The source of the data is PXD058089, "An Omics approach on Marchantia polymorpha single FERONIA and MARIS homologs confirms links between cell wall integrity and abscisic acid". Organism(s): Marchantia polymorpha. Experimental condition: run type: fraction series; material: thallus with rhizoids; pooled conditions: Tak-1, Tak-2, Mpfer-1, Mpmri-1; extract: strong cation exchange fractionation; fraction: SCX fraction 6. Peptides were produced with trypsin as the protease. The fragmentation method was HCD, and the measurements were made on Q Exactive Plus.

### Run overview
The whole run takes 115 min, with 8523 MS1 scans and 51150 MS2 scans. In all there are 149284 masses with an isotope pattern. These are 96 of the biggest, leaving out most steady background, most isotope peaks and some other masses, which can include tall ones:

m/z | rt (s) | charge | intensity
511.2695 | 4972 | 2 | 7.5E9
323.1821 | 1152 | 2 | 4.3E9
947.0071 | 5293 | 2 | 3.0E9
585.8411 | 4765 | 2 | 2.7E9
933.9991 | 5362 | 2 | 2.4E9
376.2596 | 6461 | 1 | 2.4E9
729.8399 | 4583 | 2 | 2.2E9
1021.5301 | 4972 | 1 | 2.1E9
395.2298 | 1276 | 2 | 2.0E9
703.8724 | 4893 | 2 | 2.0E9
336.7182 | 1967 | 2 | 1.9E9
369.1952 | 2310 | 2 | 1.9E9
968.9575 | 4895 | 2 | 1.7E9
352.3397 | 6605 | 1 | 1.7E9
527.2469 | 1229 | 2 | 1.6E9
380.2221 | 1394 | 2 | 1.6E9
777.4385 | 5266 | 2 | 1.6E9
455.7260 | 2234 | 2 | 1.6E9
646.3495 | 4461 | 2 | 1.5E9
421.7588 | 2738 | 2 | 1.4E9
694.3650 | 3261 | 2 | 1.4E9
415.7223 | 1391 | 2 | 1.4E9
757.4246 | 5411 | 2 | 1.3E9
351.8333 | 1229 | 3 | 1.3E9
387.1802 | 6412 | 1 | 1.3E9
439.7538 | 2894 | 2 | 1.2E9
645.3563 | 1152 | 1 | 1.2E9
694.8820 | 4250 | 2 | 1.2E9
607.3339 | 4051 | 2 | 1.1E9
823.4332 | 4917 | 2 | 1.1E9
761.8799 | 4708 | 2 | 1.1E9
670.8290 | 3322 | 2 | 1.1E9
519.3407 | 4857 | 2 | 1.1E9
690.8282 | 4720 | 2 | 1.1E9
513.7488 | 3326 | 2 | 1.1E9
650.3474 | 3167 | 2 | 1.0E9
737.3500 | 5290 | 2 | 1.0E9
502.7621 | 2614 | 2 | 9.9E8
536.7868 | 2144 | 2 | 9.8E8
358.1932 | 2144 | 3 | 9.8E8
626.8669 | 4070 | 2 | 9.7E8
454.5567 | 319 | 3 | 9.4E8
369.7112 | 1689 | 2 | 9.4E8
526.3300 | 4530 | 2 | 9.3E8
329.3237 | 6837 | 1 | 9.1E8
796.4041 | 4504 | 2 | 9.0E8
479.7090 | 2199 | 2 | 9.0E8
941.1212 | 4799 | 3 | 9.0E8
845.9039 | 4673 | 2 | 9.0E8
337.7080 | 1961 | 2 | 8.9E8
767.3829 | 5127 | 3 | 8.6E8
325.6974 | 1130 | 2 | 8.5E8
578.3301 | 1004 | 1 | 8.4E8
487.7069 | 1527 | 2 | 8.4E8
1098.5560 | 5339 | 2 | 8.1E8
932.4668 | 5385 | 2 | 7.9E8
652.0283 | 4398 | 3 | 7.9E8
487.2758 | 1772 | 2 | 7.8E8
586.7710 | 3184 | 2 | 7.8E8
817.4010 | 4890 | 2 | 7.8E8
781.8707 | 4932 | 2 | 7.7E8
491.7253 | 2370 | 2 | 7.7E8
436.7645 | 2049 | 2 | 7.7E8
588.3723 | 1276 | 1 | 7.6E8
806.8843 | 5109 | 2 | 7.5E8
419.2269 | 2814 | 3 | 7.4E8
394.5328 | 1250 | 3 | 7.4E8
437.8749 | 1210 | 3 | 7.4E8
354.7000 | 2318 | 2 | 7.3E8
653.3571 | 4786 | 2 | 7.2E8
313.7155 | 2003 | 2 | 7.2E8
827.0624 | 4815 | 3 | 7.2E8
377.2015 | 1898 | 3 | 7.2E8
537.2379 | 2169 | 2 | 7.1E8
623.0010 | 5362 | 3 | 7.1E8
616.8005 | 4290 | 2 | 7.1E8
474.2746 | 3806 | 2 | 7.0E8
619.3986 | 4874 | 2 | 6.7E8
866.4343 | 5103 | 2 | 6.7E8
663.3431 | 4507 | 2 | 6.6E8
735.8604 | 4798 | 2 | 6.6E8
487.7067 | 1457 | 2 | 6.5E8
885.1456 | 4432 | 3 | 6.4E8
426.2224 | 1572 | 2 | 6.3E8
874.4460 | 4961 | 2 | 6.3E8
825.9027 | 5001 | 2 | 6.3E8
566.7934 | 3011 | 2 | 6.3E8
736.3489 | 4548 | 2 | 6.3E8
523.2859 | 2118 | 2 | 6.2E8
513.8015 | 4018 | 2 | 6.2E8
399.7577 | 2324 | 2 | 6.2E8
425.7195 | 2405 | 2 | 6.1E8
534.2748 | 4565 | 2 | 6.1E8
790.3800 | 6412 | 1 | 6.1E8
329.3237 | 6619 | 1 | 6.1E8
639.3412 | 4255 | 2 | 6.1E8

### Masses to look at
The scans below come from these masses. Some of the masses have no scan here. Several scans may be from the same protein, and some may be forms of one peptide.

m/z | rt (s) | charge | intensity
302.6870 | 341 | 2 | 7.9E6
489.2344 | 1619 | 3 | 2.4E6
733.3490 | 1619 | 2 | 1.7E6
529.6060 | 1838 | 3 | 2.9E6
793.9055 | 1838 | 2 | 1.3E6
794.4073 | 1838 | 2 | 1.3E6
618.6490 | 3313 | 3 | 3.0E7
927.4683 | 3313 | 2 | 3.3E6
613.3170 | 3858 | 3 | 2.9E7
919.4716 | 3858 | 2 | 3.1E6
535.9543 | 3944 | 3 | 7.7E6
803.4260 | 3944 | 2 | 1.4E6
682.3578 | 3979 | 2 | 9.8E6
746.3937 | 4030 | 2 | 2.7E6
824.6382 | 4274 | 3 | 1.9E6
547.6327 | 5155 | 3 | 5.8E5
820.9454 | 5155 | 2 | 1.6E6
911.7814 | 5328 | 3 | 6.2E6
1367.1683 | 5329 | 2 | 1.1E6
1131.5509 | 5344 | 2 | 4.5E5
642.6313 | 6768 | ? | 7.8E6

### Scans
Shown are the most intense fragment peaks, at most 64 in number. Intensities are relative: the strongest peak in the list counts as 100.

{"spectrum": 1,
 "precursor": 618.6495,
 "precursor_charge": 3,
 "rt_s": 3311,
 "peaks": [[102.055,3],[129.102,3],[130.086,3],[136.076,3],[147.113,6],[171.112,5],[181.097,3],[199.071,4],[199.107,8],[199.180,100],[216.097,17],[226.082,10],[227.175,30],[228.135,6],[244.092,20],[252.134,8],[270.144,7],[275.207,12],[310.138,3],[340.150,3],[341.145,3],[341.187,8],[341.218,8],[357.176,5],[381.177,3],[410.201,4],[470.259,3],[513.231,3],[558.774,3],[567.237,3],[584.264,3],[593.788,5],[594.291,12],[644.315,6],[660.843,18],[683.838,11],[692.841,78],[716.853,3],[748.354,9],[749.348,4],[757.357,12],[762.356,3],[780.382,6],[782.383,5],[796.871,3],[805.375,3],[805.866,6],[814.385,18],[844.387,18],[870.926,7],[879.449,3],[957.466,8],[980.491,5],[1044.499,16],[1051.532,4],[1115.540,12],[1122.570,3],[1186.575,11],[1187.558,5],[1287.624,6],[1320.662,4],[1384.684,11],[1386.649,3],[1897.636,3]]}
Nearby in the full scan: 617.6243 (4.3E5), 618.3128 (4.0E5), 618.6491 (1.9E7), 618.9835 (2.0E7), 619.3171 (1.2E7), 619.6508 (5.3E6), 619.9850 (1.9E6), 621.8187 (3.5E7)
Peptide call: IINEPTAASLSYGM[+15.9949]DKK
Posterior probability: 0.99
From: Uncharacterized protein (AXG93_1962s1700, A0A176WF98)
Interpreted peaks: 147.11 y1 | 275.21 y2 | 594.29 y5 | 757.36 y6 | 844.39 y7 | 957.47 y8 | 1044.50 y9 | 1115.54 y10 | 1186.58 y11 | 593.79 y11²⁺ | 1287.62 y12 | 644.32 y12²⁺ | 1384.68 y13 | 692.84 y13²⁺ | 814.39 y15²⁺ | 870.93 y16²⁺ | 227.18 b2 | 341.22 b3 | 470.26 b4 | 129.10 y1-H2O | 130.09 y1-NH3 | 780.38 y7-CH4SO | 660.84 y13-CH4SO²⁺ | 683.84 y13-H2O²⁺ | 748.35 y14-H2O²⁺ | 782.38 y15-CH4SO²⁺ | 805.38 y15-H2O²⁺ | 805.87 y15-NH3²⁺ | 879.45 b9-H2O | 199.18 a2 | 171.11 int PT-CO | 181.10 int PT-H2O | 199.11 int PT | 216.10 int NE-CO | 226.08 int NE-H2O | 228.14 int IN | 244.09 int NE | 252.13 int PTA-H2O | 270.14 int PTA | 341.15 int NEP | 357.18 int INE | 102.06 imm. E | 136.08 imm. Y

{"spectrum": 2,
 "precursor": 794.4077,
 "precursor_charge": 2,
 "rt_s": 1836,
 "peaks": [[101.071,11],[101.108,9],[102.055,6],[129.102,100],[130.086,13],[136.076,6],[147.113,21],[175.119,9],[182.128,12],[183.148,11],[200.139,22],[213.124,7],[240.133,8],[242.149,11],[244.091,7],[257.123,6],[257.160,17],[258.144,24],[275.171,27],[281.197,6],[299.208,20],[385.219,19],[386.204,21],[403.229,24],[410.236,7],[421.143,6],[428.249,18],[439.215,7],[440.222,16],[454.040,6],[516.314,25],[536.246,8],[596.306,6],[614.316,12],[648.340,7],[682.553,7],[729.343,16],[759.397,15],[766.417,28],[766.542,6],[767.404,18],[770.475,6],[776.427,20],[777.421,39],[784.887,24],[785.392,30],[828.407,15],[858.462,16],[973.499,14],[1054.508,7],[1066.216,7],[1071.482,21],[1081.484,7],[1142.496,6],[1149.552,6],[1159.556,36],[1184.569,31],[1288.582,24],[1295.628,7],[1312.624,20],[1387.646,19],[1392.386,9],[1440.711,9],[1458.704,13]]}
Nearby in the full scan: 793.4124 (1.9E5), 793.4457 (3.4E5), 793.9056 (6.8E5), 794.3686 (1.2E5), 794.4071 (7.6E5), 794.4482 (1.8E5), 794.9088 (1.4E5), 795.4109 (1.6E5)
Peptide call: KAVEGEDVNEIQQK isolated at M+1
Posterior probability: 0.99
From: Uncharacterized protein (AXG93_1962s1700, A0A176WF98)
Interpreted peaks: 147.11 y1 | 275.17 y2 | 403.23 y3 | 516.31 y4 | 759.40 y6 | 858.46 y7 | 973.50 y8 | 1159.56 y10 | 1288.58 y11 | 1387.65 y12 | 1458.70 y13 | 200.14 b2 | 299.21 b3 | 428.25 b4 | 614.32 b6 | 729.34 b7 | 828.41 b8 | 1071.48 b10 | 536.25 b10²⁺ | 1184.57 b11 | 1312.62 b12 | 1440.71 b13 | 129.10 y1-H2O | 130.09 y1-NH3 | 257.16 y2-H2O | 258.14 y2-NH3 | 385.22 y3-H2O | 386.20 y3-NH3 | 182.13 b2-H2O | 281.20 b3-H2O | 410.24 b4-H2O | 596.31 b6-H2O | 1295.63 b12-NH3 | 101.11 a1 | 784.89 precursor-H2O²⁺ | 785.39 precursor-NH3²⁺ | 242.15 int IQ | 244.09 int NE | 257.12 int QQ | 101.07 imm. Q | 102.06 imm. E

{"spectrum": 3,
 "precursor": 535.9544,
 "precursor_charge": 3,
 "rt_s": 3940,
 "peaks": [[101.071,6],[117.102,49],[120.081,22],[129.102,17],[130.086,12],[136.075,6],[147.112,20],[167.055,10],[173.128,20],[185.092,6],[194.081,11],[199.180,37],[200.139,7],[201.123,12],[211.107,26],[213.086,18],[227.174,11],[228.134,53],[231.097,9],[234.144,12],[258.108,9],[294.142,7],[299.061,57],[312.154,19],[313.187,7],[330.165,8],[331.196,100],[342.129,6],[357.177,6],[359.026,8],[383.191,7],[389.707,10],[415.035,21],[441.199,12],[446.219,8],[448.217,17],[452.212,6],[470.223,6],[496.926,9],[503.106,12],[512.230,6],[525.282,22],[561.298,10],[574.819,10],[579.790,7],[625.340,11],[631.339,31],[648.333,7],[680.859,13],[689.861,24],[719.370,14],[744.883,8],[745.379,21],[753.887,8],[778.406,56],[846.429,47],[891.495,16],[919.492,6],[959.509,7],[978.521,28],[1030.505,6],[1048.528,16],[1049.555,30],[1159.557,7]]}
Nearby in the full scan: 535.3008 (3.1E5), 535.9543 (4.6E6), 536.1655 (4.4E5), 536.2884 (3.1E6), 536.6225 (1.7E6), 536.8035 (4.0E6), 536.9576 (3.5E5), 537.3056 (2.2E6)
Peptide call: VQETVASIFGKDPSK
Posterior probability: 0.99
From: Uncharacterized protein (AXG93_1962s1700, A0A176WF98)
Interpreted peaks: 147.11 y1 | 234.14 y2 | 331.20 y3 | 446.22 y4 | 631.34 y6 | 778.41 y7 | 389.71 y7²⁺ | 891.50 y8 | 978.52 y9 | 1049.56 y10 | 525.28 y10²⁺ | 574.82 y11²⁺ | 625.34 y12²⁺ | 689.86 y13²⁺ | 753.89 y14²⁺ | 228.13 b2 | 357.18 b3 | 129.10 y1-H2O | 130.09 y1-NH3 | 313.19 y3-H2O | 680.86 y13-H2O²⁺ | 744.88 y14-H2O²⁺ | 745.38 y14-NH3²⁺ | 211.11 b2-NH3 | 441.20 b4-NH3 | 200.14 a2 | 173.13 int TV-CO | 185.09 int PS | 201.12 int TV | 213.09 int DP | 231.10 int ET | 258.11 int QE | 312.15 int ETV-H2O | 330.17 int ETV | 448.22 int FGKD | 101.07 imm. Q | 120.08 imm. F

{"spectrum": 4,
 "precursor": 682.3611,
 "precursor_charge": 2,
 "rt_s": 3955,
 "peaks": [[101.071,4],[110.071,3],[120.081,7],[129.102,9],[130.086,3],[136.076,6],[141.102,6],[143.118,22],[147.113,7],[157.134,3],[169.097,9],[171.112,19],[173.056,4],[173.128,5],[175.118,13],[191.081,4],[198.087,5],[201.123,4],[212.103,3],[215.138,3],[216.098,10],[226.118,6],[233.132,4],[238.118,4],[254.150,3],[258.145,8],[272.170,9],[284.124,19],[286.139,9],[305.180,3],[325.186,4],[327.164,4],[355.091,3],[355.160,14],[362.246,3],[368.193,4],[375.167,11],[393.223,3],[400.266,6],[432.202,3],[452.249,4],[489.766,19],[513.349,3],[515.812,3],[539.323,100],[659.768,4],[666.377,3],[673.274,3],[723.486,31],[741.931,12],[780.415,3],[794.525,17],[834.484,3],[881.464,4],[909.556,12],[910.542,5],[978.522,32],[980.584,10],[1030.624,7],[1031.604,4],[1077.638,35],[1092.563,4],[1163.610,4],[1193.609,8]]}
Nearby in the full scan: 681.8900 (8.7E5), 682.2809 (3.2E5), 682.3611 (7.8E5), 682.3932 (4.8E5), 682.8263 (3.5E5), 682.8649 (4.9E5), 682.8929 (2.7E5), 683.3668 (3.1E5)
Peptide call: AVTNPTNTLFGTK
Posterior probability: 0.99
From: Uncharacterized protein (AXG93_1962s1700, A0A176WF98)
Interpreted peaks: 147.11 y1 | 305.18 y3 | 452.25 y4 | 666.38 y6 | 780.42 y7 | 881.46 y8 | 978.52 y9 | 489.77 y9²⁺ | 1092.56 y10 | 1193.61 y11 | 171.11 b2 | 129.10 y1-H2O | 130.09 y1-NH3 | 325.19 y6-NH3²⁺ | 254.15 b3-H2O | 368.19 b4-H2O | 143.12 a2 | 120.08 imm. F

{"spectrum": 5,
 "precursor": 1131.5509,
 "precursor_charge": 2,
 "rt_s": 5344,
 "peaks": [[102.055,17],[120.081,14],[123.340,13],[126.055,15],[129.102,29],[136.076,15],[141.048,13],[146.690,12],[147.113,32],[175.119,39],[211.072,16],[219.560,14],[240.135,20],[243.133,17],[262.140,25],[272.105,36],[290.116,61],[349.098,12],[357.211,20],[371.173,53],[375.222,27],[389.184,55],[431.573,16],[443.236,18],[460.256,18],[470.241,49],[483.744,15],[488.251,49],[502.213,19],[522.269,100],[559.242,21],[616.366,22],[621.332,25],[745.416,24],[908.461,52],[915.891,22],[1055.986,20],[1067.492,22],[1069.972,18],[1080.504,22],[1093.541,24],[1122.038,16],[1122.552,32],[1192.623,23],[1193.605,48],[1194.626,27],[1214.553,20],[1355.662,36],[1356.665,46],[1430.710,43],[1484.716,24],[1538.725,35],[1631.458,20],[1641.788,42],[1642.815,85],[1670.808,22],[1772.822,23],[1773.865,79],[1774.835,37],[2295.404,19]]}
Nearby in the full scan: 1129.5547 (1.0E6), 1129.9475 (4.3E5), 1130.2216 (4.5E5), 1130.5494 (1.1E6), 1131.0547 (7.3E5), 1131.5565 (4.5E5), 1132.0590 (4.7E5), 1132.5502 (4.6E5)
Peptide call: no reliable match

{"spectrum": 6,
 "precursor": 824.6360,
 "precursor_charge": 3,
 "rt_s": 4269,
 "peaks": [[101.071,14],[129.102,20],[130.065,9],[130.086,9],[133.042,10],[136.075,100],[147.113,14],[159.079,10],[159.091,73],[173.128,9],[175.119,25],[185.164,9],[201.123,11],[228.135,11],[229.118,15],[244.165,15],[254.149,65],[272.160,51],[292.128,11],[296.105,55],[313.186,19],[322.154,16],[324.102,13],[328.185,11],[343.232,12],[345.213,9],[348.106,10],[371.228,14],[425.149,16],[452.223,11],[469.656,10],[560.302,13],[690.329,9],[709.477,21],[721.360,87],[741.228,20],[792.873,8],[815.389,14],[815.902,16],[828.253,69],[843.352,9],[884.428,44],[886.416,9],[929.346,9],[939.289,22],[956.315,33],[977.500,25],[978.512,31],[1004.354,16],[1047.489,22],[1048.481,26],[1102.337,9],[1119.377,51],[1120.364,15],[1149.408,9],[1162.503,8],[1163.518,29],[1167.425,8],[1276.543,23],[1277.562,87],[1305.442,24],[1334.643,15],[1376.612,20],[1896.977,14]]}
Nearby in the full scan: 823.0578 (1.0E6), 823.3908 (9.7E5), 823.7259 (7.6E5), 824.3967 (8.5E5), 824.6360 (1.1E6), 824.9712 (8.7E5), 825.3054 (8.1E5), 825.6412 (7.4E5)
Peptide call: no confident match
Several fragments fit a peptide of similar m/z: ASLVNDYYPTAYNR (2+, m/z 823.89): 175.12 y1 | 272.16 b3 | 371.23 b4 | 452.22 y3 | 721.36 y6 | 884.43 y7 | 1047.49 y8

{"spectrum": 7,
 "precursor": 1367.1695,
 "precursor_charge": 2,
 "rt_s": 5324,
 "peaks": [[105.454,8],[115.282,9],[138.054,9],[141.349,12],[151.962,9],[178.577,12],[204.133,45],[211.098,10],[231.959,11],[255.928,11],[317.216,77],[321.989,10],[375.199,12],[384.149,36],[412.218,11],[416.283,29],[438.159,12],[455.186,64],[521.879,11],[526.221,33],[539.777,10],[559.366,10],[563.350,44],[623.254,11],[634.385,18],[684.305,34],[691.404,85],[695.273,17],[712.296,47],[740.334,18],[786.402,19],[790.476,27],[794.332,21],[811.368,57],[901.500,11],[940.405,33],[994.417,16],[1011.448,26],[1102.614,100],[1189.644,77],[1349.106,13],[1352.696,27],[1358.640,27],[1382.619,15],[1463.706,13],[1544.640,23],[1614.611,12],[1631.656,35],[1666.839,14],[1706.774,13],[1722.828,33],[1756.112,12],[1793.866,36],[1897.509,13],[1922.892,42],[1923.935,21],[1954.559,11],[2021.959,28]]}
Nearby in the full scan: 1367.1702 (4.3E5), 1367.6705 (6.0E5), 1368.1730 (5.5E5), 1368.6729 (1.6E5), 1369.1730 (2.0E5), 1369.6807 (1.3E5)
Peptide call: APNGDAWVEAGGQQYSPSQVGAFVLGK
Posterior probability: 0.99
From: Uncharacterized protein (AXG93_1962s1700, A0A176WF98)
Interpreted peaks: 204.13 y2 | 317.22 y3 | 416.28 y4 | 563.35 y5 | 634.39 y6 | 691.40 y7 | 790.48 y8 | 1102.61 y11 | 1189.64 y12 | 1352.70 y13 | 455.19 b5 | 526.22 b6 | 712.30 b7 | 811.37 b8 | 940.41 b9 | 1011.45 b10 | 901.50 y9-NH3 | 438.16 b5-NH3 | 695.27 b7-NH3 | 794.33 b8-NH3 | 994.42 b10-NH3 | 684.31 a7 | 1358.64 precursor-NH3²⁺ | 375.20 int VGAF | 384.15 int PNGD | 412.22 int PSQV

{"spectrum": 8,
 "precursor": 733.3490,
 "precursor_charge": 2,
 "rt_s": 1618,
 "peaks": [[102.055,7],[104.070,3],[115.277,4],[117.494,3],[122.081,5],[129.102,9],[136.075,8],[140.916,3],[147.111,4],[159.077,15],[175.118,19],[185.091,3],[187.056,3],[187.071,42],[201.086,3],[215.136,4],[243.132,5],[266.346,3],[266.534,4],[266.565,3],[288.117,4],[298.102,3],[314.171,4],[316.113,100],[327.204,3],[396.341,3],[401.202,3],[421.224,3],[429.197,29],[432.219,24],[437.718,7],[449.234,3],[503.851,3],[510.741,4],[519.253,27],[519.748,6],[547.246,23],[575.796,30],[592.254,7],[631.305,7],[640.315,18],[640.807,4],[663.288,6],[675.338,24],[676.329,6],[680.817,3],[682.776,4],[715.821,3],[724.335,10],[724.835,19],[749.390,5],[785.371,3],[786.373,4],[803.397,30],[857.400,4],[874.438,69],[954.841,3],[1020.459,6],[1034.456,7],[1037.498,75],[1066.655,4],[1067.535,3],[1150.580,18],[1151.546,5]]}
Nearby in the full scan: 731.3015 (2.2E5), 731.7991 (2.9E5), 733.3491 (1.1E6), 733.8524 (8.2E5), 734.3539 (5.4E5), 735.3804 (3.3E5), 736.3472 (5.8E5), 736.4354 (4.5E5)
Peptide call: DAELYAQKDQER
Posterior probability: 0.99
From: Uncharacterized protein (AXG93_1962s1700, A0A176WF98)
Interpreted peaks: 175.12 y1 | 432.22 y3 | 547.25 y4 | 675.34 y5 | 803.40 y6 | 874.44 y7 | 437.72 y7²⁺ | 1037.50 y8 | 519.25 y8²⁺ | 1150.58 y9 | 575.80 y9²⁺ | 640.32 y10²⁺ | 187.07 b2 | 316.11 b3 | 429.20 b4 | 592.25 b5 | 786.37 y6-NH3 | 510.74 y8-NH3²⁺ | 631.31 y10-H2O²⁺ | 298.10 b3-H2O | 159.08 a2 | 288.12 a3 | 401.20 a4 | 724.34 precursor-H2O²⁺ | 724.84 precursor-NH3²⁺ | 201.09 int AE | 243.13 int EL | 314.17 int AEL | 102.06 imm. E | 136.08 imm. Y

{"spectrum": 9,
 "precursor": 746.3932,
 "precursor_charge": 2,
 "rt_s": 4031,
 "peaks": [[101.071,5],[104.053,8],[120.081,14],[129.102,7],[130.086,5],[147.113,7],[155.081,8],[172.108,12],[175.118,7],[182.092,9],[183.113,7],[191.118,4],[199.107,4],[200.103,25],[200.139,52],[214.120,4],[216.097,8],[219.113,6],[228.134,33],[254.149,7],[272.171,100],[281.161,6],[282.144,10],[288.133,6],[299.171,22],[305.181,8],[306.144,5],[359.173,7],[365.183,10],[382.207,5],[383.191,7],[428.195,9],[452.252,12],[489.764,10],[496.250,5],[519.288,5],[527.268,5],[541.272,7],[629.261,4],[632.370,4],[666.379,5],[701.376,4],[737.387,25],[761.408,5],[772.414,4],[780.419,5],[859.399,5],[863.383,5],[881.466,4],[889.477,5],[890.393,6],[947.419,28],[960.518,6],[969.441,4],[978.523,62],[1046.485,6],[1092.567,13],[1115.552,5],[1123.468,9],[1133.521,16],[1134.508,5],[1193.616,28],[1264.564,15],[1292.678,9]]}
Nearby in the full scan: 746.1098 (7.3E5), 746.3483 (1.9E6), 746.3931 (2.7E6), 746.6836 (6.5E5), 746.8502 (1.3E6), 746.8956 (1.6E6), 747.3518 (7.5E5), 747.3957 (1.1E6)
Relative to scan 4, this peptide measures about 128.06 Da heavier. Recurring here: that scan's y4, y6, y7, y8, y9, y9²⁺, y10 and y11. Moved by the same mass: that scan's b2 to 299.17 (b3 here).
Peptide call: QAVTNPTNTLFGTK
Posterior probability: 0.99
From: Uncharacterized protein (AXG93_1962s1700, A0A176WF98)
Interpreted peaks: 147.11 y1 | 305.18 y3 | 452.25 y4 | 666.38 y6 | 780.42 y7 | 881.47 y8 | 978.52 y9 | 489.76 y9²⁺ | 1092.57 y10 | 1193.62 y11 | 1292.68 y12 | 200.10 b2 | 299.17 b3 | 129.10 y1-H2O | 130.09 y1-NH3 | 960.52 y9-H2O | 182.09 b2-H2O | 281.16 b3-H2O | 282.14 b3-NH3 | 382.21 b4-H2O | 383.19 b4-NH3 | 496.25 b5-H2O | 101.07 a1 | 172.11 a2 | 737.39 precursor-H2O²⁺ | 199.11 int PT | 216.10 int TN | 288.13 int FGT-H2O | 306.14 int FGT | 120.08 imm. F

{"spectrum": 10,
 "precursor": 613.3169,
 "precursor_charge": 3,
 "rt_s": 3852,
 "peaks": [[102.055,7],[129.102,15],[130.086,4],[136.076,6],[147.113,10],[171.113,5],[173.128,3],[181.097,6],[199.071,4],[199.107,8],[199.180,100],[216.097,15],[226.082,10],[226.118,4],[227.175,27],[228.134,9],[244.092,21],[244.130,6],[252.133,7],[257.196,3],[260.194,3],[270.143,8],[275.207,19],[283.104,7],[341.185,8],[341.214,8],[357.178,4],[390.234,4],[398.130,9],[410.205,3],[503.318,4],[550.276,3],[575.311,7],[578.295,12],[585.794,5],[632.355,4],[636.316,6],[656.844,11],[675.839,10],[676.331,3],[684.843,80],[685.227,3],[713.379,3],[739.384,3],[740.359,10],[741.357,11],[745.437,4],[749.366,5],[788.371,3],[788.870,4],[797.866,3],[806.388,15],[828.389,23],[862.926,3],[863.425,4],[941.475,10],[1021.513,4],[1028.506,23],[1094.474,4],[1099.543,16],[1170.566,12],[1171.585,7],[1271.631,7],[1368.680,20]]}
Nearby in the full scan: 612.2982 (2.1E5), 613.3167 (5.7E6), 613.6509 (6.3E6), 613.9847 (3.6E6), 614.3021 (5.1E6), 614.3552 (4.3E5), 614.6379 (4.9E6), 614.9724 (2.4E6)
Against scan 1, the neutral mass is about 16.00 Da lighter. The peaks in common include that scan's b2, b3, y1 and y2. Moved by the same mass: scan 1's y5 to 578.30, y6 to 741.36, y7 to 828.39, y8 to 941.48, y9 to 1028.51.
Peptide call: IINEPTAASLSYGMDKK
Posterior probability: 0.99
From: Uncharacterized protein (AXG93_1962s1700, A0A176WF98)
Interpreted peaks: 147.11 y1 | 275.21 y2 | 390.23 y3 | 578.30 y5 | 741.36 y6 | 828.39 y7 | 941.48 y8 | 1028.51 y9 | 1099.54 y10 | 550.28 y10²⁺ | 585.79 y11²⁺ | 1271.63 y12 | 636.32 y12²⁺ | 1368.68 y13 | 684.84 y13²⁺ | 749.37 y14²⁺ | 806.39 y15²⁺ | 862.93 y16²⁺ | 227.18 b2 | 341.21 b3 | 129.10 y1-H2O | 130.09 y1-NH3 | 257.20 y2-H2O | 252.13 y4-H2O²⁺ | 675.84 y13-H2O²⁺ | 676.33 y13-NH3²⁺ | 740.36 y14-H2O²⁺ | 797.87 y15-NH3²⁺ | 199.18 a2 | 171.11 int PT-CO | 181.10 int PT-H2O | 199.11 int PT | 216.10 int NE-CO | 226.08 int NE-H2O | 228.13 int IN | 244.09 int NE | 244.13 int DK | 270.14 int PTA | 357.18 int INE | 102.06 imm. E | 136.08 imm. Y | 863.43 y16²⁺ isotope

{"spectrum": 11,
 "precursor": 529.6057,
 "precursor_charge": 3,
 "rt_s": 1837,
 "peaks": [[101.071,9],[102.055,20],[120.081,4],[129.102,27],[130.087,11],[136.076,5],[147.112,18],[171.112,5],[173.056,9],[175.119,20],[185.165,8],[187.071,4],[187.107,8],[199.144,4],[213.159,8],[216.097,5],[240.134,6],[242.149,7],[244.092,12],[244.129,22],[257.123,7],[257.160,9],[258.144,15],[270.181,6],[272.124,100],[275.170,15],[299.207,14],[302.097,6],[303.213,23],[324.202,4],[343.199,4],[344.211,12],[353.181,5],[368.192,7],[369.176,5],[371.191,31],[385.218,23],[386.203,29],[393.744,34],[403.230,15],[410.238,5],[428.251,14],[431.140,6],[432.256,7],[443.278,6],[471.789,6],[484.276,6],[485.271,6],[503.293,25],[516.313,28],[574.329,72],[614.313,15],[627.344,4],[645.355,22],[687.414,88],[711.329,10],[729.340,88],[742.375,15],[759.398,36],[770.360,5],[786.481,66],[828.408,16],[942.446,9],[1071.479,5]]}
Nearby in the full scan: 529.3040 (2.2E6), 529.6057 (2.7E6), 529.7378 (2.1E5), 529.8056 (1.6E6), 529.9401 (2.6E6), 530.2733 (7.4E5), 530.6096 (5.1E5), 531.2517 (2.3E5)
Peptide call: KAVEGEDVNEIQQK
Posterior probability: 0.99
From: Uncharacterized protein (AXG93_1962s1700, A0A176WF98)
Interpreted peaks: 147.11 y1 | 275.17 y2 | 403.23 y3 | 516.31 y4 | 645.36 y5 | 759.40 y6 | 299.21 b3 | 428.25 b4 | 485.27 b5 | 614.31 b6 | 729.34 b7 | 828.41 b8 | 942.45 b9 | 129.10 y1-H2O | 130.09 y1-NH3 | 257.16 y2-H2O | 258.14 y2-NH3 | 385.22 y3-H2O | 386.20 y3-NH3 | 627.34 y5-H2O | 742.38 y6-NH3 | 410.24 b4-H2O | 711.33 b7-H2O | 302.10 int GED | 431.14 int EGED | 101.07 imm. Q | 102.06 imm. E
Probable second peptide in the scan: DGVVLAAEKR (2+, m/z 529.30): 173.06 b2 | 175.12 y1 | 272.12 b3 | 303.21 y2 | 371.19 b4 | 432.26 y3 | 484.28 b5 | 503.29 y4 | 574.33 y5 | 687.41 y6 | 786.48 y7

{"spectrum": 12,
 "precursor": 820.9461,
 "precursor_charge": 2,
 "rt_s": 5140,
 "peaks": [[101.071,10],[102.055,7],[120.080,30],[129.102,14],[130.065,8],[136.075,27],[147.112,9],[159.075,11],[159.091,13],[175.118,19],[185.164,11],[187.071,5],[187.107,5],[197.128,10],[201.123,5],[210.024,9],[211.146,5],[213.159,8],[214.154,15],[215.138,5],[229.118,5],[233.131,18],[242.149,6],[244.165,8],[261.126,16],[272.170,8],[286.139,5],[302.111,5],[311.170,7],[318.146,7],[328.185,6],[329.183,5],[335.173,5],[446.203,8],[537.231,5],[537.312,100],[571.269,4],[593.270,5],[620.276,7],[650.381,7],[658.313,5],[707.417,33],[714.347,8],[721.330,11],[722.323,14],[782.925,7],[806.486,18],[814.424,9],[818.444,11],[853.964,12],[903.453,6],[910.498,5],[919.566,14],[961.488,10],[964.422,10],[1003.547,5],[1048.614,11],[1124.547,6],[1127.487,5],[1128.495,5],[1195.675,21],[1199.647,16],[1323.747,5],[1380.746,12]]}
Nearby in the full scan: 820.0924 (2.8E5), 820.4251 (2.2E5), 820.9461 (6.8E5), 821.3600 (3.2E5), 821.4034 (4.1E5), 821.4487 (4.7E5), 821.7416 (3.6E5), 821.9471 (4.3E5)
Peptide call: M[+15.9949]LGQFELVGIPPAPR
Posterior probability: 0.99
From: Uncharacterized protein (AXG93_1962s1700, A0A176WF98)
Interpreted peaks: 175.12 y1 | 272.17 y2 | 537.31 y5 | 707.42 y7 | 806.49 y8 | 919.57 y9 | 1048.61 y10 | 1195.68 y11 | 1323.75 y12 | 1380.75 y13 | 261.13 b2 | 318.15 b3 | 446.20 b4 | 593.27 b5 | 722.32 b6 | 197.13 b2-CH4SO | 658.31 b6-CH4SO | 233.13 a2 | 185.16 int LV-CO | 213.16 int LV | 101.07 imm. Q | 102.06 imm. E | 120.08 imm. F

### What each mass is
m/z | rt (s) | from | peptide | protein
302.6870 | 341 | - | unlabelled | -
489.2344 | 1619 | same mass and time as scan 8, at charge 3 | DAELYAQKDQER | Uncharacterized protein (A0A176WF98)
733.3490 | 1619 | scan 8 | DAELYAQKDQER | Uncharacterized protein (A0A176WF98)
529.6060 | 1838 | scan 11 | KAVEGEDVNEIQQK | Uncharacterized protein (A0A176WF98)
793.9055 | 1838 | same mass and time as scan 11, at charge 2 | KAVEGEDVNEIQQK | Uncharacterized protein (A0A176WF98)
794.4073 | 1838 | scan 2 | KAVEGEDVNEIQQK isolated at M+1 | Uncharacterized protein (A0A176WF98)
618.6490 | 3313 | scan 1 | IINEPTAASLSYGM[+15.9949]DKK | Uncharacterized protein (A0A176WF98)
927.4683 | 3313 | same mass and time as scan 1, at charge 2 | IINEPTAASLSYGM[+15.9949]DKK | Uncharacterized protein (A0A176WF98)
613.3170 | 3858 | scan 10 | IINEPTAASLSYGMDKK | Uncharacterized protein (A0A176WF98)
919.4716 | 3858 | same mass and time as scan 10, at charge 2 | IINEPTAASLSYGMDKK | Uncharacterized protein (A0A176WF98)
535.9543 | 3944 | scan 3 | VQETVASIFGKDPSK | Uncharacterized protein (A0A176WF98)
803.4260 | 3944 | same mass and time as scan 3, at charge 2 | VQETVASIFGKDPSK | Uncharacterized protein (A0A176WF98)
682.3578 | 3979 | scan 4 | AVTNPTNTLFGTK | Uncharacterized protein (A0A176WF98)
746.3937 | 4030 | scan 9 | QAVTNPTNTLFGTK | Uncharacterized protein (A0A176WF98)
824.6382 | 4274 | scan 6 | unlabelled | -
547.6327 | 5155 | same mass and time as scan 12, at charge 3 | M[+15.9949]LGQFELVGIPPAPR | Uncharacterized protein (A0A176WF98)
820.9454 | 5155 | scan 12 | M[+15.9949]LGQFELVGIPPAPR | Uncharacterized protein (A0A176WF98)
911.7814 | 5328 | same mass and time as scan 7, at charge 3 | APNGDAWVEAGGQQYSPSQVGAFVLGK | Uncharacterized protein (A0A176WF98)
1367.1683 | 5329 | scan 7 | APNGDAWVEAGGQQYSPSQVGAFVLGK | Uncharacterized protein (A0A176WF98)
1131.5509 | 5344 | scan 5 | unlabelled | -
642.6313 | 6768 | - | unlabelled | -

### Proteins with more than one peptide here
- Scans 1, 2, 3, 4, 7, 8, 9, 10, 11 and 12: 8 peptides of Uncharacterized protein (AXG93_1962s1700, A0A176WF98). These scans cover residues 121-134, 160-186, 232-248, 407-421, 511-525, 576-587 and 632-645 of its 690 residues.